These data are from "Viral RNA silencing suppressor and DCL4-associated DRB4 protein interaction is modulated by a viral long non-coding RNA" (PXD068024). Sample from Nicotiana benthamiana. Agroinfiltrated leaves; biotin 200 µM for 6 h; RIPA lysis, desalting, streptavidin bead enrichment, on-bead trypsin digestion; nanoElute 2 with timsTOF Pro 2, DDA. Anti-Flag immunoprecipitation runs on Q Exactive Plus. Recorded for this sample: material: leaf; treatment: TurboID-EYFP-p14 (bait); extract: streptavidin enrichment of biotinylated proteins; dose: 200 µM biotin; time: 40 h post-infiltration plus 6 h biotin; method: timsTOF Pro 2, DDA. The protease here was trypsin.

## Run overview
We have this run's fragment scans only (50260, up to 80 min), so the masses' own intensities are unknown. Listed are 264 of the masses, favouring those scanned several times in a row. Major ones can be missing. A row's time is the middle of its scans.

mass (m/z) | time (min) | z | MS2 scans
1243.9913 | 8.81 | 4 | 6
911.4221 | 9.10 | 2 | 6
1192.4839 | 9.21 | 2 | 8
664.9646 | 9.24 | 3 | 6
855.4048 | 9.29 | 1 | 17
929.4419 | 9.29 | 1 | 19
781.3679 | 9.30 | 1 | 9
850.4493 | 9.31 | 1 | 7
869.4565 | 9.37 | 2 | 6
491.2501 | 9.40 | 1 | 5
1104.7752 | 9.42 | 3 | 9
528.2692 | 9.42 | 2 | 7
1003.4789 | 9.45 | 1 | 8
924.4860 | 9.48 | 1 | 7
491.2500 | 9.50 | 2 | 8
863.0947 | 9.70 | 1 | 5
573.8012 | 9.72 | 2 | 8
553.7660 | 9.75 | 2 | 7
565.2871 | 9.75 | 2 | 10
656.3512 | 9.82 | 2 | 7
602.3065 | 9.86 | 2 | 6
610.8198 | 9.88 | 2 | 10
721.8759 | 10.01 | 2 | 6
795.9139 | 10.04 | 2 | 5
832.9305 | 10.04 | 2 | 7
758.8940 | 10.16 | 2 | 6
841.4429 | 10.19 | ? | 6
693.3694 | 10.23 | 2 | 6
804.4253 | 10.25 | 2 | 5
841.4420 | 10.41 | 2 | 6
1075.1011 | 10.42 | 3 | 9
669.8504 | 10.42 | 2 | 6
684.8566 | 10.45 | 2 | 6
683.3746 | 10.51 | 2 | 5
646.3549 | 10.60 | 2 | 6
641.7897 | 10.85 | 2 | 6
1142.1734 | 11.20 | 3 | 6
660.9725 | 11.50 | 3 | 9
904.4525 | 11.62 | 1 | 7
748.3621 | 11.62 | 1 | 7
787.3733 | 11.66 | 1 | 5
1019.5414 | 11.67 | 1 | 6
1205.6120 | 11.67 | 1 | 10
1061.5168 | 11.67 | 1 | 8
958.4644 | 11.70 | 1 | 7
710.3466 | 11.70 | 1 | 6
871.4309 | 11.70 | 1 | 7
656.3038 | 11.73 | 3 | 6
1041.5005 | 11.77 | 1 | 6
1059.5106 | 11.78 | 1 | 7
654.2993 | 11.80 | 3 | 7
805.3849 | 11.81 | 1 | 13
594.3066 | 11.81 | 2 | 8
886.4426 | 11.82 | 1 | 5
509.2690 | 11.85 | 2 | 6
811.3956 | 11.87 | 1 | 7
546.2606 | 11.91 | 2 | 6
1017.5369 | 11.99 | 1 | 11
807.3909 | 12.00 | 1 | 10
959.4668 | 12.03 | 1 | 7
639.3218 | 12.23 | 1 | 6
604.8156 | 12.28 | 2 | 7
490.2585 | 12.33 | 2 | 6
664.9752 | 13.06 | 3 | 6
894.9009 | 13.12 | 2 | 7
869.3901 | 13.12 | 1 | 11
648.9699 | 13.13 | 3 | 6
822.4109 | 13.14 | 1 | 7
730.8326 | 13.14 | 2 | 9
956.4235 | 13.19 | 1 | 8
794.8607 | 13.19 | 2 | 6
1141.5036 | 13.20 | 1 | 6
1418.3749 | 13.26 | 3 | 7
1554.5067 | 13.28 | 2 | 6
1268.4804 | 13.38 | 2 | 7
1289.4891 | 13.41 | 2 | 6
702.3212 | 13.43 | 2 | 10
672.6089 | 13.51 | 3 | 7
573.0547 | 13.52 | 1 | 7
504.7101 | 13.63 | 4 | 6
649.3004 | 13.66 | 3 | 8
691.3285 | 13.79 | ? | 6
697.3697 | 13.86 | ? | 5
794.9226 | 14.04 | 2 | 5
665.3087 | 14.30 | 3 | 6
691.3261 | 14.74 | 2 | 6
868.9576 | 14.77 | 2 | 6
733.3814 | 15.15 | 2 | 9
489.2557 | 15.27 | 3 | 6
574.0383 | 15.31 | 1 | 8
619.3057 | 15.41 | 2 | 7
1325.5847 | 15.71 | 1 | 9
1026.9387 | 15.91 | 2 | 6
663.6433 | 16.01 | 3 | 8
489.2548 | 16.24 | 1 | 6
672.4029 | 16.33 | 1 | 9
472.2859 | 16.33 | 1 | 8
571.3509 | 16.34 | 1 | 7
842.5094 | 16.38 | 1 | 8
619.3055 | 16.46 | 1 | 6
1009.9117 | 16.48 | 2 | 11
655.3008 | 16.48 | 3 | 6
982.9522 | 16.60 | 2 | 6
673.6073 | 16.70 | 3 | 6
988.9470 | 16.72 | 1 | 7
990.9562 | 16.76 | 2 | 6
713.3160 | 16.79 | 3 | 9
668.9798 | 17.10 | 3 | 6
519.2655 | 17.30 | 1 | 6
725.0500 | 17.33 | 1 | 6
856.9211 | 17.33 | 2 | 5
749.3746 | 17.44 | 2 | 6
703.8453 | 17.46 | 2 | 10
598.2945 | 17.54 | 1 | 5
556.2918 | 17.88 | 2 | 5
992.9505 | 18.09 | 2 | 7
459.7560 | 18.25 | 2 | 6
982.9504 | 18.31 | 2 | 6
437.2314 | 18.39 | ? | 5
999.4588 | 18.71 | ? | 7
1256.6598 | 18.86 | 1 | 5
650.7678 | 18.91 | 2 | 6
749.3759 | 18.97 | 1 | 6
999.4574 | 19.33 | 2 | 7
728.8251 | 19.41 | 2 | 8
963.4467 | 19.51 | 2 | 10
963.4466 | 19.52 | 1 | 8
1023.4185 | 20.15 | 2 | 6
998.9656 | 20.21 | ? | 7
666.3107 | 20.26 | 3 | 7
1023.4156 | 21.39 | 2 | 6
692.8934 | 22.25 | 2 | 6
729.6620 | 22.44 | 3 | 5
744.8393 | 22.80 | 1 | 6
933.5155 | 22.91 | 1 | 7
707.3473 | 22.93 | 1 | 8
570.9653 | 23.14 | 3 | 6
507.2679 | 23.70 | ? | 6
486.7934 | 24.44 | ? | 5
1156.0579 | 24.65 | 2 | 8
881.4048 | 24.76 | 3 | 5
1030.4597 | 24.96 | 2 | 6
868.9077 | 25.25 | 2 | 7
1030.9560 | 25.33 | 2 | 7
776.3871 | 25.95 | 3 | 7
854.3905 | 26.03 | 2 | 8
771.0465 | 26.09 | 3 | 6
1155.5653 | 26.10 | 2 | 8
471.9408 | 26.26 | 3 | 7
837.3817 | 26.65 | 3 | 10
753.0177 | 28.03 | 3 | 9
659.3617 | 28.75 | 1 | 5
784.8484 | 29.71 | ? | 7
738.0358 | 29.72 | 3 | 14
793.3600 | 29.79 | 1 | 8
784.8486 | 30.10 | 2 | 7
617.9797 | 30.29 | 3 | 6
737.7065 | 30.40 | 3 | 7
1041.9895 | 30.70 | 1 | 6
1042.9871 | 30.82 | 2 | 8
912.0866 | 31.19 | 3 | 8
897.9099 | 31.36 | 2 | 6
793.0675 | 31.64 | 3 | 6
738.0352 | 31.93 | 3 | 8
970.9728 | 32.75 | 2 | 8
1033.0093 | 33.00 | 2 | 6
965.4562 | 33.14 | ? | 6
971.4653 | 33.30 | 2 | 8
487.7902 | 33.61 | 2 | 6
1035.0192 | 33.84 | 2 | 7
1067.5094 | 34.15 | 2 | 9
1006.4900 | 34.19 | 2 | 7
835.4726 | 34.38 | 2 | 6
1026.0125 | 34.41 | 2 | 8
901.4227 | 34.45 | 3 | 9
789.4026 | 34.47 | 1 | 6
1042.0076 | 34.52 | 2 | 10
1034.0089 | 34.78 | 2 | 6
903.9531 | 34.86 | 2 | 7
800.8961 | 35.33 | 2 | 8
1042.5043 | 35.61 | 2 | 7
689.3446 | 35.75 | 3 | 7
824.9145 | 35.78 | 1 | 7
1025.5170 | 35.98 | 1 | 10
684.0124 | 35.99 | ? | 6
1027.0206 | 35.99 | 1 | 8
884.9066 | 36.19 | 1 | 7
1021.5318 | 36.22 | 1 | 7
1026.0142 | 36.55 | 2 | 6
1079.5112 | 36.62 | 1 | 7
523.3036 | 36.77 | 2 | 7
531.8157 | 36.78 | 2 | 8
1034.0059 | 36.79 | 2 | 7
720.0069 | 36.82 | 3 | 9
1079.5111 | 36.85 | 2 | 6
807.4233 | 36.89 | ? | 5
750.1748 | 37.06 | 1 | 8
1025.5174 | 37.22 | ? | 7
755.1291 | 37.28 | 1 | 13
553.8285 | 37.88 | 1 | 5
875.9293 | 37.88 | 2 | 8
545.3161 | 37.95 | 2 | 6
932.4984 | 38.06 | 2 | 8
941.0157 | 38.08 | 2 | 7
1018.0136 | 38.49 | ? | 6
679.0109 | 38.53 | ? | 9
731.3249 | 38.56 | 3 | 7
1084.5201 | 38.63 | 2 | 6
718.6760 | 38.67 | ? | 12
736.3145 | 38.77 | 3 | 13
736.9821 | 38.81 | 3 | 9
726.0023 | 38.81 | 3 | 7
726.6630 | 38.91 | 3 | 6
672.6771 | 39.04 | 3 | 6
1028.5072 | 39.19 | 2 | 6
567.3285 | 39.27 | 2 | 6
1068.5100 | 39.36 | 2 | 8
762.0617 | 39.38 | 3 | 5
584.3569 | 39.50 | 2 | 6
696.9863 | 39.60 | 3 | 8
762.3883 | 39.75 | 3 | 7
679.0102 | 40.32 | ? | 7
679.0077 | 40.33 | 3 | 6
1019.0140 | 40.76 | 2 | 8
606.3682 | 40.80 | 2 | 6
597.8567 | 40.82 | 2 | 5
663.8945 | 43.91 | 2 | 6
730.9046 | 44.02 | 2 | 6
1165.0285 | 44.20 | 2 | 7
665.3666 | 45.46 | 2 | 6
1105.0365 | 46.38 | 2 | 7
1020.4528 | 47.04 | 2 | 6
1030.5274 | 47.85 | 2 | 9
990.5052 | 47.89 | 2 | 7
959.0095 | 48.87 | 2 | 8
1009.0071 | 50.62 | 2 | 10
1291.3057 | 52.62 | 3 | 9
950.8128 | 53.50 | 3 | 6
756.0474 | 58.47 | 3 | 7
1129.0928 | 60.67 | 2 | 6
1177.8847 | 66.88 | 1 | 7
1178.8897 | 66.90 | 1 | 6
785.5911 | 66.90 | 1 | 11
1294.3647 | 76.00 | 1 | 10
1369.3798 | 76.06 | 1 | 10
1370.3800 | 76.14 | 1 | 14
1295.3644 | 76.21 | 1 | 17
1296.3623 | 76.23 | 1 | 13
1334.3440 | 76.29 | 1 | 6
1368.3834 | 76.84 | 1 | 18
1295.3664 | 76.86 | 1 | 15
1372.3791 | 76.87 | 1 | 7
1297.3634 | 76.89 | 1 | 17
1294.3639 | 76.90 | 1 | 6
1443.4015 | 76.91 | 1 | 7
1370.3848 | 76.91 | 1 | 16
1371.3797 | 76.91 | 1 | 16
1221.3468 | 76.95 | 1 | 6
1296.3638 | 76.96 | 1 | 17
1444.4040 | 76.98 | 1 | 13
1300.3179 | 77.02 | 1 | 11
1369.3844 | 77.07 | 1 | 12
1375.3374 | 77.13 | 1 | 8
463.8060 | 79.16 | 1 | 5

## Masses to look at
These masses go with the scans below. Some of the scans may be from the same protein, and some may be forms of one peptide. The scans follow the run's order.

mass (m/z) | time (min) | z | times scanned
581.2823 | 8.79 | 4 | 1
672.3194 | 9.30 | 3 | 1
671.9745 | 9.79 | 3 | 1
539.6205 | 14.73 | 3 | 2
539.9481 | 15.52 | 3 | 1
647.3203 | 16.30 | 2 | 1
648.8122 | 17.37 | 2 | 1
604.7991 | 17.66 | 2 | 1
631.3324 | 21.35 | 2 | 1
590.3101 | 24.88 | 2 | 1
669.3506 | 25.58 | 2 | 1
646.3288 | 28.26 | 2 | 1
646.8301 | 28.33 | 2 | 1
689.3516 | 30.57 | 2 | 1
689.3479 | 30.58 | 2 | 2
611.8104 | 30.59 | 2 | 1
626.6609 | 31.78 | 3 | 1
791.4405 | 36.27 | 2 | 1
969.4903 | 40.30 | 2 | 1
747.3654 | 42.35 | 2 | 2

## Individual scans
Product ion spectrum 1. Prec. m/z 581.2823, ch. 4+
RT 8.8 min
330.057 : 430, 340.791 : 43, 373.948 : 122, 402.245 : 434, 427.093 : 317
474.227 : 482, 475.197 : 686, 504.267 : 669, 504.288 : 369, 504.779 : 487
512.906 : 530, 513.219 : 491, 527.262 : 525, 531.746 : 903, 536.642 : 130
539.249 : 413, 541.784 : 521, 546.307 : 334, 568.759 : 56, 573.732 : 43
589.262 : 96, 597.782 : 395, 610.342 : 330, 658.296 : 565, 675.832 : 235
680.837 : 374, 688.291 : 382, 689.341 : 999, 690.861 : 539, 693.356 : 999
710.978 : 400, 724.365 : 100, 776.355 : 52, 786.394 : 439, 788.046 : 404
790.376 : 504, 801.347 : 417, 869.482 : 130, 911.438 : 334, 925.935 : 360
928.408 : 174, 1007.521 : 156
Marked peaks: 402.245 y3+; 504.267 y9++; 610.342 y5+; 658.296 b11++; 680.837 y12-NH3++; 689.341 y12++; 928.408 b8-NH3+; 1007.521 y9+
Suggested sequence: NSERSEIENQQPGDKAHQVR [0.50]

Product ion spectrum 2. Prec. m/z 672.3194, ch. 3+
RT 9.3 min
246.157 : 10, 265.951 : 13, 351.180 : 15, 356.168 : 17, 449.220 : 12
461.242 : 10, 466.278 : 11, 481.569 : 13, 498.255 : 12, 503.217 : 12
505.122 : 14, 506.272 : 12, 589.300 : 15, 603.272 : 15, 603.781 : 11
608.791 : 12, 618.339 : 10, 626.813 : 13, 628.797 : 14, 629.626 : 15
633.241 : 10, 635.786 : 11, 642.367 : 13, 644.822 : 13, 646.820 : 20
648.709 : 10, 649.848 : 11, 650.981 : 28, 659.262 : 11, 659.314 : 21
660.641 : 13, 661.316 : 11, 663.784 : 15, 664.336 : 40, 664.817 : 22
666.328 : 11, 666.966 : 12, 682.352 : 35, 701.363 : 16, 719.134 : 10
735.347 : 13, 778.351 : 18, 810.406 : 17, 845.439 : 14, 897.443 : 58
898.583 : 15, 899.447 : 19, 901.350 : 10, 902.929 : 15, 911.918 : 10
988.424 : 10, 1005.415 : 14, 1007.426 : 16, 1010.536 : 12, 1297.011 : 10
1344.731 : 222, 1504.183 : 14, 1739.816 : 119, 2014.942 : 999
Marked peaks: 356.168 b3-NH3+; 449.220 y7++; 466.278 y3+; 503.217 b9++; 603.272 b11++; 650.981 precursor-CH4SO+++; 659.262 b6-NH3+; 661.316 y11-H2O++; 664.336 y5-H2O+; 682.352 y5+; 778.351 y13++; 810.406 y6+; 897.443 y7+; 911.918 b16-H2O++; 1005.415 b9+; 1010.536 y8+; 1739.816 y15+; 2014.942 precursor+
Suggested sequence: KM[+15.9949]PSSEEEAISQSEYKR [0.90]

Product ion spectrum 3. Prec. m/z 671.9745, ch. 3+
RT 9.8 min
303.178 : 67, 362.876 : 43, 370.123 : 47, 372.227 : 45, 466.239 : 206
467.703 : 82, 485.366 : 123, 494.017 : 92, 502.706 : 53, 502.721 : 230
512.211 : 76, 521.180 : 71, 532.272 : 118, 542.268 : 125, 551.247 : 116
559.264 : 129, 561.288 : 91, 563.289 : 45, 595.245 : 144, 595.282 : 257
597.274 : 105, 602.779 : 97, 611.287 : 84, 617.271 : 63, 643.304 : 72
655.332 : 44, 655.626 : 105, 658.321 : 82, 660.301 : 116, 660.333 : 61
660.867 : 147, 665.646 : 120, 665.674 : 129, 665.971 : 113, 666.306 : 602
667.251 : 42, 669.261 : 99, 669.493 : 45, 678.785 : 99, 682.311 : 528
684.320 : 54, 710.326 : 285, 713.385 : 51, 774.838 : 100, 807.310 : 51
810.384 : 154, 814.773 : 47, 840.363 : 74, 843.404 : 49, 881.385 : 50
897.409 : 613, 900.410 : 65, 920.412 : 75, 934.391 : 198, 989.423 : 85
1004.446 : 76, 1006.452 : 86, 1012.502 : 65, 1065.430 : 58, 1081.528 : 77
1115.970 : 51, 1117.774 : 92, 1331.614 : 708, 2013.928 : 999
Marked peaks: 303.178 y2+; 466.239 y3+; 502.721 b9++; 532.272 y9-H2O++; 559.264 b10++; 595.282 y4+; 597.274 y10-NH3++; 602.779 b11++; 665.971 precursor-H2O+++; 666.306 precursor-NH3+++; 682.311 y5+; 710.326 b13++; 774.838 b14++; 810.384 y6+; 897.409 y7+; 920.412 b16++; 1004.446 b9+; 1081.528 y9+; 2013.928 precursor+
Suggested sequence: KM[+15.9949]PSSEQEALSQSEYQR [0.99]

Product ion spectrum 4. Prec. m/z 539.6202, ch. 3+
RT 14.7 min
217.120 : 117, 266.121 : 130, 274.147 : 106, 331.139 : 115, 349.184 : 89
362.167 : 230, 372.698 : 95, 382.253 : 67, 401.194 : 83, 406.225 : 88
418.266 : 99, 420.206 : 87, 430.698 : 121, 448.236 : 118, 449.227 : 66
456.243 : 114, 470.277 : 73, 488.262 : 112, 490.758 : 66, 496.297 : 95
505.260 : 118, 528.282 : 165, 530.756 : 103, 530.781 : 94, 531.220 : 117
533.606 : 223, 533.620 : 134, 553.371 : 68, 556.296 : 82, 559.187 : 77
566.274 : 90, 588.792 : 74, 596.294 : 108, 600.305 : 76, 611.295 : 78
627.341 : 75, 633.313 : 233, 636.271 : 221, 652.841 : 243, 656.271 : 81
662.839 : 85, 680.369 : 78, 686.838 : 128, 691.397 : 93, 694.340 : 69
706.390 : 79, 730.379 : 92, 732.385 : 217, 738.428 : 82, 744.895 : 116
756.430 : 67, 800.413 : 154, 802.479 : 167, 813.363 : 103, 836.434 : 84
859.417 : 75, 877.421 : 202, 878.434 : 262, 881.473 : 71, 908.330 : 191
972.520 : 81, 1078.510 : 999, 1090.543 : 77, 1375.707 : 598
Marked peaks: 217.120 y2-NH3+; 420.206 y4+; 488.262 y9++; 533.620 precursor-H2O+++; 596.294 y11++; 633.313 y6+; 652.841 y12++; 732.385 y7+; 744.895 y14++; 1090.543 y10+; 1375.707 y13+
Suggested sequence: QLALTDDKVVNGESK [0.99]

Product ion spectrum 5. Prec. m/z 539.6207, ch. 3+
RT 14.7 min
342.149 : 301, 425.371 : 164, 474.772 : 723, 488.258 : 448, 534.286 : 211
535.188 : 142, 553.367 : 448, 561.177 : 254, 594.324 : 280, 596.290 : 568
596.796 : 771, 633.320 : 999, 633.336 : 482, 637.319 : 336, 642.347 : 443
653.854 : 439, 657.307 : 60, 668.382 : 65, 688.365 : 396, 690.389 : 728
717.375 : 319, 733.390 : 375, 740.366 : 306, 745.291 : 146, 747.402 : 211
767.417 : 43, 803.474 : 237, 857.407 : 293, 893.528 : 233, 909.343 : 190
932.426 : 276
Same precursor as scan 4 and at about the same time. Recurring here: that scan's y6+, y9++ and y11++.
Marked peaks: 488.258 y9++; 596.290 y11++; 596.796 y11++ iso1; 633.320 y6+; 642.347 b6+; 688.365 y13++
Suggested sequence: QLALTDDKVVNGESK [0.90]

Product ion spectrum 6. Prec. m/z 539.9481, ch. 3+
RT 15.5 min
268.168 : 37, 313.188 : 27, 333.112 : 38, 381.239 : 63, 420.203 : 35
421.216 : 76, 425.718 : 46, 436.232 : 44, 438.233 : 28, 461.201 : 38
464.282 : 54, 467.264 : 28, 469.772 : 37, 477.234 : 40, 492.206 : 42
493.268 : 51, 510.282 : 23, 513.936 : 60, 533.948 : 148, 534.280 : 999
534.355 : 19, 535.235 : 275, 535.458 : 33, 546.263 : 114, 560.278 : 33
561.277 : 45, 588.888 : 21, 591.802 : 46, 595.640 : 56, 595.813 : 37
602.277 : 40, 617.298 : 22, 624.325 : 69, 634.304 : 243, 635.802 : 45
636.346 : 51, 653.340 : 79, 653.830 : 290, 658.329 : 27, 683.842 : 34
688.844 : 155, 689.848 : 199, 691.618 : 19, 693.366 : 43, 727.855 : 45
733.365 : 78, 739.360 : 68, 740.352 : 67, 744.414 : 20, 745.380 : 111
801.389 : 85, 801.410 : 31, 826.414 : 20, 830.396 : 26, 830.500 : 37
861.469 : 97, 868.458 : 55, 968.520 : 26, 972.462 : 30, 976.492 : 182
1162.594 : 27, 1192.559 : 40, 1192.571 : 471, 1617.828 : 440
Compared with scan 4, this peptide measures about 0.98 Da heavier. Recurring here: that scan's y4+. Moved by the same mass, divided by the ion's charge: scan 4's y6+ to 634.304, y7+ to 733.365, y12++ to 653.340, y14++ to 745.380.
Marked peaks: 313.188 b3+; 420.203 y4+; 533.948 precursor-H2O+++; 534.280 precursor-NH3+++; 535.235 y5+; 546.263 y10++; 624.325 b6-H2O+; 634.304 y6+; 653.340 y12++; 683.842 b13-H2O++; 688.844 y13++; 727.855 b14-NH3++; 733.365 y7+; 739.360 b7-H2O+; 740.352 b7-NH3+; 745.380 y14++; 861.469 y8+; 868.458 b8-NH3+; 976.492 y9+; 1192.571 y11+; 1617.828 precursor+
Suggested sequence: QLALTDDKVVN[+0.9840]GESK [0.98]

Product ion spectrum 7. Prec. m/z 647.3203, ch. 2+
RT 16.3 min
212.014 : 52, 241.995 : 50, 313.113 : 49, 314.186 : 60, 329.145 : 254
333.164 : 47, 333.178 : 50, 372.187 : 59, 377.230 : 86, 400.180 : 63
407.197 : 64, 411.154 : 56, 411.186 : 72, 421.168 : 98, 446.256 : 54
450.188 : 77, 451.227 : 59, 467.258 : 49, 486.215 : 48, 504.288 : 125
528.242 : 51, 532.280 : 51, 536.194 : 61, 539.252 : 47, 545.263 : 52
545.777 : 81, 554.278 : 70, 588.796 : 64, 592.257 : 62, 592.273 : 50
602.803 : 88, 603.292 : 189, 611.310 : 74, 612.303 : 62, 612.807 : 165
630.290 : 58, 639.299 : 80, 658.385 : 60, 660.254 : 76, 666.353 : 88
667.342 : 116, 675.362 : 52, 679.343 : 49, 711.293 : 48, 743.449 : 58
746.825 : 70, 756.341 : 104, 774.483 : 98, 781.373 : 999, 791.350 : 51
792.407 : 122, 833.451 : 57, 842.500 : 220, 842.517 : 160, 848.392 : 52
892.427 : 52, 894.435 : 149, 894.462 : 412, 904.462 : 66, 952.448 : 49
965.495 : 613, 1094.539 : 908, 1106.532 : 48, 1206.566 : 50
Marked peaks: 329.145 b3+; 333.178 y3+; 372.187 a4+; 400.180 b4+; 446.256 y4+; 539.252 y10-NH3++; 602.803 y11-H2O++; 603.292 y11-NH3++; 666.353 y6+; 781.373 y7+; 791.350 b7+; 848.392 b8+; 894.462 y8+; 965.495 y9+; 1094.539 y10+
Suggested sequence: AQEAIDYGIADK [0.99]

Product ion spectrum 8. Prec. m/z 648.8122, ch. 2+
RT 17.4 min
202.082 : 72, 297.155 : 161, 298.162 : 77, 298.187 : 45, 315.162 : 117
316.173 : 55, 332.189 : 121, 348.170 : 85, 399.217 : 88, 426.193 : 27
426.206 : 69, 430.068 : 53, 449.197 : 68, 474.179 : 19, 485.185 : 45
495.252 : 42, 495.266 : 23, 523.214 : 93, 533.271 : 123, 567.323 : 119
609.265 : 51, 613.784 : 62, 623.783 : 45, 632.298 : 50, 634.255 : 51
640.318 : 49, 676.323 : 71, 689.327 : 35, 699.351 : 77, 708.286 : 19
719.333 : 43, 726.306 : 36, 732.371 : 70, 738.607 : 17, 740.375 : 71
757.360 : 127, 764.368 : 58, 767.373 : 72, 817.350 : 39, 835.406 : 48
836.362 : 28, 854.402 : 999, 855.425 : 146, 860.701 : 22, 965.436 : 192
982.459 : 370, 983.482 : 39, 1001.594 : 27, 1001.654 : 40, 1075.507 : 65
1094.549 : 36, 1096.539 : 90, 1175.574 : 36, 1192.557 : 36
Marked peaks: 202.082 b2+; 297.155 b3-H2O+; 315.162 b3+; 332.189 y3+; 426.193 b4-NH3+; 495.252 y4+; 523.214 internal PDFY; 757.360 y6+; 854.402 y7+; 965.436 b8+; 982.459 y8+
Suggested sequence: NSIQPDFYANK [0.99]

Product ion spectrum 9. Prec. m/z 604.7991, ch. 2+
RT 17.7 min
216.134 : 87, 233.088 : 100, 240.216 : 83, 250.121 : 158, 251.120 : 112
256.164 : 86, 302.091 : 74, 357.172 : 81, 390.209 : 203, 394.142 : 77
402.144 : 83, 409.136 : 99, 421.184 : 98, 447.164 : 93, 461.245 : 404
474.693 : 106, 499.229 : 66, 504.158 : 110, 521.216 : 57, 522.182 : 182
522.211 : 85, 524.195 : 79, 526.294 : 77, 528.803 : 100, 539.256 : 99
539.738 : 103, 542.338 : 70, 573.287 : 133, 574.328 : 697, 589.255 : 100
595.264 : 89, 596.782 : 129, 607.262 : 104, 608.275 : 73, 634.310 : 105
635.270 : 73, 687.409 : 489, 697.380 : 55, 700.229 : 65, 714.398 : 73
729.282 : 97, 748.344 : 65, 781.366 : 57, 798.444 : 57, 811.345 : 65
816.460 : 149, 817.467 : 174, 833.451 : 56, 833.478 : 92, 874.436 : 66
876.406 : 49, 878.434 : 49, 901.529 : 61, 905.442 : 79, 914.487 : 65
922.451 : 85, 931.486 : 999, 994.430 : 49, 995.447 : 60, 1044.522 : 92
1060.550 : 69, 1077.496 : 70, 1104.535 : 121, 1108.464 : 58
Marked peaks: 250.121 a2+; 390.209 y3+; 461.245 y4+; 522.182 b4+; 539.256 y9-NH3++; 574.328 y5+; 635.270 b5+; 687.409 y6+; 748.344 b6+; 798.444 y7-H2O+; 816.460 y7+; 931.486 y8+
Suggested sequence: NYDEILAQSR [0.99]

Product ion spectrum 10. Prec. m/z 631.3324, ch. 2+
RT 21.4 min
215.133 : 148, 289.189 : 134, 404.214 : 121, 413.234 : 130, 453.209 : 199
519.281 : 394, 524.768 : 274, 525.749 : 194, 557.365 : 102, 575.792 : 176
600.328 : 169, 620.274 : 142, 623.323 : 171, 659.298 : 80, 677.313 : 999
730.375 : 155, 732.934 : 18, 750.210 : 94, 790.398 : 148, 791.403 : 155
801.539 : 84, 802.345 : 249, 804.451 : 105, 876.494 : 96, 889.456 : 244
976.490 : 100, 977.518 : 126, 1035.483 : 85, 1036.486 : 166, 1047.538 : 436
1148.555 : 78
Marked peaks: 289.189 y3+; 404.214 y4+; 659.298 y7-H2O+; 677.313 y7+; 790.398 y8+; 889.456 y9+; 976.490 y10+; 1047.538 y11+
Suggested sequence: TLASVLGSEDAAK [0.99]

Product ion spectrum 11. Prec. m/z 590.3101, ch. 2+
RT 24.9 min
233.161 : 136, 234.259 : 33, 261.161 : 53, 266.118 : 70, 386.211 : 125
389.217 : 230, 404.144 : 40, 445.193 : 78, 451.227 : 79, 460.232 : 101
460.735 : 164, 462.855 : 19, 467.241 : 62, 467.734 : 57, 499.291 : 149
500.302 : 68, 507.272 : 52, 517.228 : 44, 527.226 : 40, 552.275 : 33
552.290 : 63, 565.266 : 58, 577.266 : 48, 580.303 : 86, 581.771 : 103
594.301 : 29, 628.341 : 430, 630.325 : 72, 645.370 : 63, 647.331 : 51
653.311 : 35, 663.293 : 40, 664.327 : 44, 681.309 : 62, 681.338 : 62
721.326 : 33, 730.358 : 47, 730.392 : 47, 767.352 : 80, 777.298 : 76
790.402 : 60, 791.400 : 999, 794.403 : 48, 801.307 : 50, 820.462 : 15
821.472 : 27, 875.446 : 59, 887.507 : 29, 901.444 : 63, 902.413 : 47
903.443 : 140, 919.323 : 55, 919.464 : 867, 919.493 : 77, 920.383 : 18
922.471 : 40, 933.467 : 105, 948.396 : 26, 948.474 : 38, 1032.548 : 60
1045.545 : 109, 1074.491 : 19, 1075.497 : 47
Marked peaks: 233.161 a2+; 261.161 b2+; 386.211 y4+; 389.217 b3+; 451.227 y8-H2O++; 460.232 y8++; 499.291 y5+; 552.275 b4+; 628.341 y6+; 681.309 b5+; 791.400 y7+; 794.403 b6+; 901.444 y8-H2O+; 919.464 y8+; 1032.548 y9+
Suggested sequence: FLQYELGGPR [0.99]

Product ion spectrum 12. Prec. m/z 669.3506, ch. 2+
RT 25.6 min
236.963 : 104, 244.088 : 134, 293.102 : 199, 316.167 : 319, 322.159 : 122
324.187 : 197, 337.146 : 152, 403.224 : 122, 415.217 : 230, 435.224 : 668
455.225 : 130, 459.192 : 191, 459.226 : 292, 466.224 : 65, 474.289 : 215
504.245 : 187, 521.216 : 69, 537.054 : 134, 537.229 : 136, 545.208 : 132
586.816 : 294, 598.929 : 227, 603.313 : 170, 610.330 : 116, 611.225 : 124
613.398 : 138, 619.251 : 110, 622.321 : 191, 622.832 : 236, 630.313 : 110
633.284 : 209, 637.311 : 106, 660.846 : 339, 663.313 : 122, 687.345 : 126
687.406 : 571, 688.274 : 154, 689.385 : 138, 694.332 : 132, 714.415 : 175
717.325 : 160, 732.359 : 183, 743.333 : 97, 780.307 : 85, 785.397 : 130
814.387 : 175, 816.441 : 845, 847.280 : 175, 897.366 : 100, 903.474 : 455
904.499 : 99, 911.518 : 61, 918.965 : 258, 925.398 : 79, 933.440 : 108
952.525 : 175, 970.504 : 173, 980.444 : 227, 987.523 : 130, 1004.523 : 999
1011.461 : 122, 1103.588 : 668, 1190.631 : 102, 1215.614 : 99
Marked peaks: 316.167 b3-H2O+; 435.224 b4+; 474.289 y4+; 504.245 b5-H2O+; 586.816 y11-H2O++; 633.284 b6-H2O+; 660.846 precursor-NH3++; 687.406 y6+; 816.441 y7+; 903.474 y8+; 1004.523 y9+; 1103.588 y10+; 1190.631 y11+
Suggested sequence: FSVTSENVDLVK [0.99]

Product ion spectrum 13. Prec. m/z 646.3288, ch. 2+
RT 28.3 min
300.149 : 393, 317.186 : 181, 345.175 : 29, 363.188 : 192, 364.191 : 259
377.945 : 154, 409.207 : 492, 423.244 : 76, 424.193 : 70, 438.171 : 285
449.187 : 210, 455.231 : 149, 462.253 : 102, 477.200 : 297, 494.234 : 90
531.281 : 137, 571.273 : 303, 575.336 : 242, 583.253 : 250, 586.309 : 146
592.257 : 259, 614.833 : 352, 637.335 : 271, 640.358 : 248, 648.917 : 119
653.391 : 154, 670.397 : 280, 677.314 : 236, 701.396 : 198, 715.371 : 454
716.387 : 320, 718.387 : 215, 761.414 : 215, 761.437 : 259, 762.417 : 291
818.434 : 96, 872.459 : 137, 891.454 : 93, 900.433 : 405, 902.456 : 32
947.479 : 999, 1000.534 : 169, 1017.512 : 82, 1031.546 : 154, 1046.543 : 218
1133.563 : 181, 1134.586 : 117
Marked peaks: 345.175 b4+; 363.188 y3+; 462.253 y4+; 575.336 y5+; 761.414 y6+; 947.479 y8+; 1046.543 y9+
Suggested sequence: SASVGEWLVESK [0.99]

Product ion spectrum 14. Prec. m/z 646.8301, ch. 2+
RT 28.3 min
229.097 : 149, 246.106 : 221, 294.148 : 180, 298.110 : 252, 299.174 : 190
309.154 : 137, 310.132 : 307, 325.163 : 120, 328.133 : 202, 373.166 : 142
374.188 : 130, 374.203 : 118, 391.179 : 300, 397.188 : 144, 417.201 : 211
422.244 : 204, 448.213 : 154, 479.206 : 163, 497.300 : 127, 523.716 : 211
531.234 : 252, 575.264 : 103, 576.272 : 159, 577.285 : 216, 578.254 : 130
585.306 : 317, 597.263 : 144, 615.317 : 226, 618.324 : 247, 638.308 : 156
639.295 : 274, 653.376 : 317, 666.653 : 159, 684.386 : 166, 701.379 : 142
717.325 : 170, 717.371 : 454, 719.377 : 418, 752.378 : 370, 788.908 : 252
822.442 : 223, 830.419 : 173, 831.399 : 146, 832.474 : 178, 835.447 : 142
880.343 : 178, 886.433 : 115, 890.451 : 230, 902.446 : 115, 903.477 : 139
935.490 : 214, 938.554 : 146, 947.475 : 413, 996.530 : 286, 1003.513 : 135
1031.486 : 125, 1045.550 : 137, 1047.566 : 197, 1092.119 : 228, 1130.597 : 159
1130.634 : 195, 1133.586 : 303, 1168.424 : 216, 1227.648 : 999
Marked peaks: 246.106 b3+; 531.234 b6+; 717.325 b7+; 830.419 b8+; 890.451 y7+; 947.475 y8+; 1133.586 y10+
Suggested sequence: SASVGEWLVESK picked at isotope +1 [0.80]

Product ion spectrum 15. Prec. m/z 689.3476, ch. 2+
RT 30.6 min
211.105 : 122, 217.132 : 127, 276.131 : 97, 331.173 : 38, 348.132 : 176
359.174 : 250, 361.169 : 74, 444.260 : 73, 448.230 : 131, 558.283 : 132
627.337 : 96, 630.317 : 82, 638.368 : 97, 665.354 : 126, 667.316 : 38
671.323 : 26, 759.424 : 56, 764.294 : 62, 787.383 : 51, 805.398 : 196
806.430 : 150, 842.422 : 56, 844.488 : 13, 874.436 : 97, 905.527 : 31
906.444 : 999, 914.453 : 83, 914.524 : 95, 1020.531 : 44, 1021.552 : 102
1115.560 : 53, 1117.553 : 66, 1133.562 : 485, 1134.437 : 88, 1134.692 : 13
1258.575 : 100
Marked peaks: 359.174 b3+; 558.283 y10-H2O++; 787.383 y7-H2O+; 805.398 y7+; 906.444 y8+; 1115.560 y10-H2O+; 1133.562 y10+
Suggested sequence: MINLTDELTAEK [0.90]

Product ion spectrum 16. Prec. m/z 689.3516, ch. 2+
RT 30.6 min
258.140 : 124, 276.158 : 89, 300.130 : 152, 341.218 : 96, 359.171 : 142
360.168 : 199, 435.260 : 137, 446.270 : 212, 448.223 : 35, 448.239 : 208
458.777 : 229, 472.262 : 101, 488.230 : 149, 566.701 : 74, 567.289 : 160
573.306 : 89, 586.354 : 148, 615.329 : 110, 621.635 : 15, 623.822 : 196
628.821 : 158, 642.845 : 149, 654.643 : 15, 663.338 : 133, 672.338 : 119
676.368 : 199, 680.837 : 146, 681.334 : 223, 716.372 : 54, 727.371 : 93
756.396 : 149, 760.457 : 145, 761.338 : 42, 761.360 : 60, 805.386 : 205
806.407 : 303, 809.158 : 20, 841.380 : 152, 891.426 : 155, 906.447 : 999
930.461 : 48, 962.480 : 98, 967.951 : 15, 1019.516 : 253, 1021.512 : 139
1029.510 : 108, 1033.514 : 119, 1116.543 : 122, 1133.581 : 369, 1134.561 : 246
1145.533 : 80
The same precursor as scan 15 and at about the same time. The peaks in common include scan 15's b3+, y7+, y8+ and y10+.
Marked peaks: 258.140 y2-H2O+; 276.158 y2+; 341.218 internal INL; 359.171 b3+; 448.239 y4+; 472.262 b4+; 567.289 y10++; 573.306 b5+; 623.822 y11++; 680.837 precursor-NH3++; 681.334 precursor-NH3++ iso1; 805.386 y7+; 906.447 y8+; 930.461 b8+; 1019.516 y9+; 1116.543 y10-NH3+; 1133.581 y10+
Suggested sequence: MINLTDELTAEK [0.99]

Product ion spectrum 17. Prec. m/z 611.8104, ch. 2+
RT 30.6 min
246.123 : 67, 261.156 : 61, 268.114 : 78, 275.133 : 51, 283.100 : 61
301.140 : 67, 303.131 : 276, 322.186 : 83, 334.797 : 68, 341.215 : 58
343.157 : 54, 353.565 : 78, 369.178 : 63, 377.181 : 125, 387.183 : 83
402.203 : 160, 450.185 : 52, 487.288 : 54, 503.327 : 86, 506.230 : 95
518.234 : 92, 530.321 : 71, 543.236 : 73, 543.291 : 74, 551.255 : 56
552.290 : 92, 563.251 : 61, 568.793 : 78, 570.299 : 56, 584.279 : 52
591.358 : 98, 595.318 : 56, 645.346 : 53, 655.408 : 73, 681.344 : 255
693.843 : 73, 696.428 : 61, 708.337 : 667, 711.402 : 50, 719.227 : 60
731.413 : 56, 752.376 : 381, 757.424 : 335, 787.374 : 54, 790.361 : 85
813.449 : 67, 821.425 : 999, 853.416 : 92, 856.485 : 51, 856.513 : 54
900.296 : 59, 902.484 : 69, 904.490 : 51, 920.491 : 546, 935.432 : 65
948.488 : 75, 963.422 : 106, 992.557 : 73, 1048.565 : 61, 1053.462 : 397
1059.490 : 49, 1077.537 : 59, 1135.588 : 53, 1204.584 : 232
Marked peaks: 303.131 b4+; 402.203 b5+; 708.337 y5+; 757.424 y6-CH4SO+; 821.425 y6+; 902.484 y7-H2O+; 920.491 y7+; 935.432 a9+; 963.422 b9+; 1048.565 y9+; 1135.588 y10+
Suggested sequence: SSGAVIDM[+15.9949]WIK [0.99]

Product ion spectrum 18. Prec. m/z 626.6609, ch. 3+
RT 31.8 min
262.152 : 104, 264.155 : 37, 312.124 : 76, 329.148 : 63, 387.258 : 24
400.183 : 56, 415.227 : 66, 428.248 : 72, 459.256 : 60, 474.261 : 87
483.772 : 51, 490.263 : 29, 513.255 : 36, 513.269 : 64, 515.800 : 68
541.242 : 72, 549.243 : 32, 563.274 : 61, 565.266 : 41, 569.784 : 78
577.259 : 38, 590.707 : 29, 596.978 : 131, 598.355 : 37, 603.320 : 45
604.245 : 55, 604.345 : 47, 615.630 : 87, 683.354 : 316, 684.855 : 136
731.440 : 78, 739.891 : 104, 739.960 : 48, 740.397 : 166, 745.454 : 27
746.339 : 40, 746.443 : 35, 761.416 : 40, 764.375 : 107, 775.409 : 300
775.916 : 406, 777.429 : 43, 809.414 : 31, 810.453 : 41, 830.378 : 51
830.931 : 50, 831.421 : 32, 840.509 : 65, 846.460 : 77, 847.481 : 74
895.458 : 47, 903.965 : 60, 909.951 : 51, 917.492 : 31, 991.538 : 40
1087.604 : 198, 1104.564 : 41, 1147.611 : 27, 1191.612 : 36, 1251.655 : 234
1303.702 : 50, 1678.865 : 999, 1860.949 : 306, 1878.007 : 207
Compared with scan 7, the neutral mass is about 584.33 Da heavier. Shared peaks include scan 7's b3+ and b4+. Shifted by that mass: scan 7's y3+ to 917.492 (y8+ here), y10+ to 1678.865 (y15+ here).
Marked peaks: 262.152 y2+; 312.124 b3-NH3+; 329.148 b3+; 400.183 b4+; 415.227 y7-NH3++; 428.248 internal IADK; 459.256 y8++; 490.263 y4+; 513.269 b5+; 515.800 y9++; 683.354 y12++; 731.440 y6+; 739.891 y13++; 740.397 y13++ iso1; 775.409 y14++; 775.916 y14++ iso1; 830.378 b8-H2O+; 830.931 y15-H2O++; 831.421 y15-NH3++; 846.460 y7+; 895.458 y16-NH3++; 903.965 y16++; 917.492 y8+; 1087.604 y10+; 1678.865 y15+
Suggested sequence: AQEAIDYGIADKIIDSR [0.99]

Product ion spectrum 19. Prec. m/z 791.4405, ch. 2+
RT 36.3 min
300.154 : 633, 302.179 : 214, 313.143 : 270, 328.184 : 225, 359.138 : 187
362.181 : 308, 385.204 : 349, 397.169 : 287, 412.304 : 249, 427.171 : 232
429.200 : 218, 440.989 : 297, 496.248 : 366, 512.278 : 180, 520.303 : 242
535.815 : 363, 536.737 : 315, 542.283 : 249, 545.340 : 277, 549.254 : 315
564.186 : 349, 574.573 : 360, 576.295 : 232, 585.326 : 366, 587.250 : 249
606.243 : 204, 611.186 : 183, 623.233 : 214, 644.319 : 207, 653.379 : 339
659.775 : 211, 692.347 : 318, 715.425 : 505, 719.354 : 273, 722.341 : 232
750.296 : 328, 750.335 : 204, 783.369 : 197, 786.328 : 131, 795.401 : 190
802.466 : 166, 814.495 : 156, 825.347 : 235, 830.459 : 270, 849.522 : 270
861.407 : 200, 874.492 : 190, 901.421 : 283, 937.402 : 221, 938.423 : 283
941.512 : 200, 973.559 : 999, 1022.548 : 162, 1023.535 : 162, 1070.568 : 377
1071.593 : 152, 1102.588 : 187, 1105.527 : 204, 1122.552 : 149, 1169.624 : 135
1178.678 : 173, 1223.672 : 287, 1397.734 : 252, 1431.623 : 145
Marked peaks: none made
Suggested sequence: no confident match

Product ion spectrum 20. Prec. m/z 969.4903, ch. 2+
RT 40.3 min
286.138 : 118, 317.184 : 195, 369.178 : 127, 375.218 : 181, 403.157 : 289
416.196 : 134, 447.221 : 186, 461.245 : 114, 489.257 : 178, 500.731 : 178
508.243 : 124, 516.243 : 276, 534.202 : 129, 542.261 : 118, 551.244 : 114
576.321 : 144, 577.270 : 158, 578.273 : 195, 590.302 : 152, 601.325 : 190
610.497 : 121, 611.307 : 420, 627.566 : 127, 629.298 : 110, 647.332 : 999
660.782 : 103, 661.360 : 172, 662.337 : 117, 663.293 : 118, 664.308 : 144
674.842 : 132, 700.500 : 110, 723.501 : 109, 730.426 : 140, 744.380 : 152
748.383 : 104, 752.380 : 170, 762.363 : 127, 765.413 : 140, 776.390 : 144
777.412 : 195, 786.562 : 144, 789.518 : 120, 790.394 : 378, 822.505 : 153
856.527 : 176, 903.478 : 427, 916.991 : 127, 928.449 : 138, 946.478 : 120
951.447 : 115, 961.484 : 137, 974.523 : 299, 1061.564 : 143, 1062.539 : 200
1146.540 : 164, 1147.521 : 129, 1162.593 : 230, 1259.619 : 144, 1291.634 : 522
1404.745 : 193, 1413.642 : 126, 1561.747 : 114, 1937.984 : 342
Marked peaks: 369.178 b4-H2O+; 375.218 y3+; 489.257 y4+; 516.243 b5-H2O+; 647.332 b6+; 661.360 y6+; 748.383 a7+; 776.390 b7+; 790.394 y7+; 903.478 y8+; 974.523 y9+; 1061.564 y10+; 1162.593 y11+; 1259.619 b12-H2O+; 1291.634 y12+; 1404.745 y13+
Suggested sequence: EGLSFIETSALEATNVEK [0.99]

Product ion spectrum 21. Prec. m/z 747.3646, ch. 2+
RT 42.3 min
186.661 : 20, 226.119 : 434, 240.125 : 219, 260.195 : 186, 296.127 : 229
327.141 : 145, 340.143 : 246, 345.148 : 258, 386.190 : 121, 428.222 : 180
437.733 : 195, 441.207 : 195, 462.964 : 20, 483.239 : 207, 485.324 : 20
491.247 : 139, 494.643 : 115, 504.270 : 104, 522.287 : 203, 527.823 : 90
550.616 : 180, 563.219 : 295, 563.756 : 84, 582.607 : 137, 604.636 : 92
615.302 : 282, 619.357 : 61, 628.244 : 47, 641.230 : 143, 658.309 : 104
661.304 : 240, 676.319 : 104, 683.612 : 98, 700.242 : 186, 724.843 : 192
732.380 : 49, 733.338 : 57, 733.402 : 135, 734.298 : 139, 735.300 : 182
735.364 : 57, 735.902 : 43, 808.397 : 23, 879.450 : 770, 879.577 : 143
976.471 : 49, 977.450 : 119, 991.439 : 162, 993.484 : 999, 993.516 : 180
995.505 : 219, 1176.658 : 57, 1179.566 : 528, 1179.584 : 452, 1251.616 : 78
Marked peaks: 226.119 b3-H2O+; 260.195 y2+; 483.239 b5-H2O+; 504.270 y4+; 732.380 y6+; 879.450 y7+; 976.471 y8-NH3+; 993.484 y8+; 1179.566 y9+
Suggested sequence: GVSAWNFDLEDLK [0.99]

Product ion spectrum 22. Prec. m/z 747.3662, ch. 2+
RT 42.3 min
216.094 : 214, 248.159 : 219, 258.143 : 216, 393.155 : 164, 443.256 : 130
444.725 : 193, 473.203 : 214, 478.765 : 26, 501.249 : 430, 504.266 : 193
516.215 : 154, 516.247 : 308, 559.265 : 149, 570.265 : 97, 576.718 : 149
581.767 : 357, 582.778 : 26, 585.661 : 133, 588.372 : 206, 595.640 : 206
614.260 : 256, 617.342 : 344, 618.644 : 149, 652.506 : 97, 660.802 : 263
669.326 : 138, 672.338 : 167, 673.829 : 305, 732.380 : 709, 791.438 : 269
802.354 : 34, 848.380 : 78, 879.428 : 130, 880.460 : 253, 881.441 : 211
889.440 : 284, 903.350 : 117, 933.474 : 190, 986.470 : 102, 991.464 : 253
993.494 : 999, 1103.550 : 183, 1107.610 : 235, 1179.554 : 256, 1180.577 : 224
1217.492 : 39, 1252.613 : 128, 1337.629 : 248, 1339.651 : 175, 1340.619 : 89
The same precursor as scan 21 and at about the same time. The peaks in common include scan 21's y4+, y6+, y8+ and y9+.
Marked peaks: 258.143 internal VSA; 501.249 b5+; 504.266 y4+; 581.767 y9-NH3++; 617.342 y5+; 660.802 y11-NH3++; 669.326 y11++; 732.380 y6+; 993.494 y8+; 1179.554 y9+; 1217.492 b11-NH3+; 1337.629 y11+
Suggested sequence: GVSAWNFDLEDLK [0.99]

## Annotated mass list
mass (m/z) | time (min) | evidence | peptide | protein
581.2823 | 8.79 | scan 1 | NSERSEIENQQPGDKAHQVR (only a guess) | Serine/threonine-protein kinase fray1 (A0A1S4CNF1), if the peptide is right
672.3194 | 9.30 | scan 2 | KM[+15.9949]PSSEEEAISQSEYKR | a variant or close relative of Serine/threonine-protein kinase fray1 (A0A1S4CNF1)
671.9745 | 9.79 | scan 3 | KM[+15.9949]PSSEQEALSQSEYQR | Serine/threonine-protein kinase fray1 (A0A1S4CNF1)
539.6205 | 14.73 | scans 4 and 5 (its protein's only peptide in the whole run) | QLALTDDKVVNGESK | Acyl carrier protein (A0A1U7VX09) (rests on one peptide)
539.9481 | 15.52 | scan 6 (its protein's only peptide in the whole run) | QLALTDDKVVN[+0.9840]GESK | Acyl carrier protein (A0A1U7VX09) (rests on one peptide)
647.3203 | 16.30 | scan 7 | AQEAIDYGIADK | ATP-dependent Clp protease proteolytic subunit (A0A1U7UYL2)
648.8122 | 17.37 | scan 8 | NSIQPDFYANK | phosphoglycolate phosphatase (A0A1U7VRD9)
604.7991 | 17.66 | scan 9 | NYDEILAQSR | ATP-dependent Clp protease proteolytic subunit (A0A1U7UYL2)
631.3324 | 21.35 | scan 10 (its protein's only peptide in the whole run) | TLASVLGSEDAAK | Subtilisin-like protease (A0A1U7XHY8) (rests on one peptide)
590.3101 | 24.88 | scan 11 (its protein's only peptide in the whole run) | FLQYELGGPR | Lycopene epsilon cyclase, chloroplastic (A0A1U7WLQ2) (rests on one peptide)
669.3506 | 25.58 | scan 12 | FSVTSENVDLVK | Serine/threonine-protein kinase fray1 (A0A1S4CNF1)
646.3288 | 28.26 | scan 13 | SASVGEWLVESK | Serine/threonine-protein kinase fray1 (A0A1S4CNF1)
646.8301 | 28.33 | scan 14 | SASVGEWLVESK picked at isotope +1 (uncertain) | Serine/threonine-protein kinase fray1 (A0A1S4CNF1), if the peptide is right
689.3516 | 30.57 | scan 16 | MINLTDELTAEK | Serine/threonine-protein kinase fray1 (A0A1S4CNF1)
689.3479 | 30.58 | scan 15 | MINLTDELTAEK | Serine/threonine-protein kinase fray1 (A0A1S4CNF1)
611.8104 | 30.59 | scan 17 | SSGAVIDM[+15.9949]WIK | ATP-dependent Clp protease proteolytic subunit (A0A1U7UYL2)
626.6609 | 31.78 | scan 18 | AQEAIDYGIADKIIDSR | ATP-dependent Clp protease proteolytic subunit (A0A1U7UYL2)
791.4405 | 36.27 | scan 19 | unknown | -
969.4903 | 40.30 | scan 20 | EGLSFIETSALEATNVEK | Ras-related protein RABA2a-like (A0A1U7VPB0)
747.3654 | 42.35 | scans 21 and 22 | GVSAWNFDLEDLK | Serine/threonine-protein kinase fray1 (A0A1S4CNF1)

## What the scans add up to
- Scans 2, 3, 12, 13, 15, 16, 21 and 22: 6 peptides of Serine/threonine-protein kinase fray1 (LOC107820762, A0A1S4CNF1, Nicotiana tabacum) or of its close relatives. Scans 1 and 14 may belong here too.
- Scans 7, 9, 17 and 18: 4 peptides of ATP-dependent Clp protease proteolytic subunit (LOC104211829, A0A1U7UYL2, Nicotiana sylvestris). These scans cover residues 287-297, 335-351 and 359-368 of its 385 residues.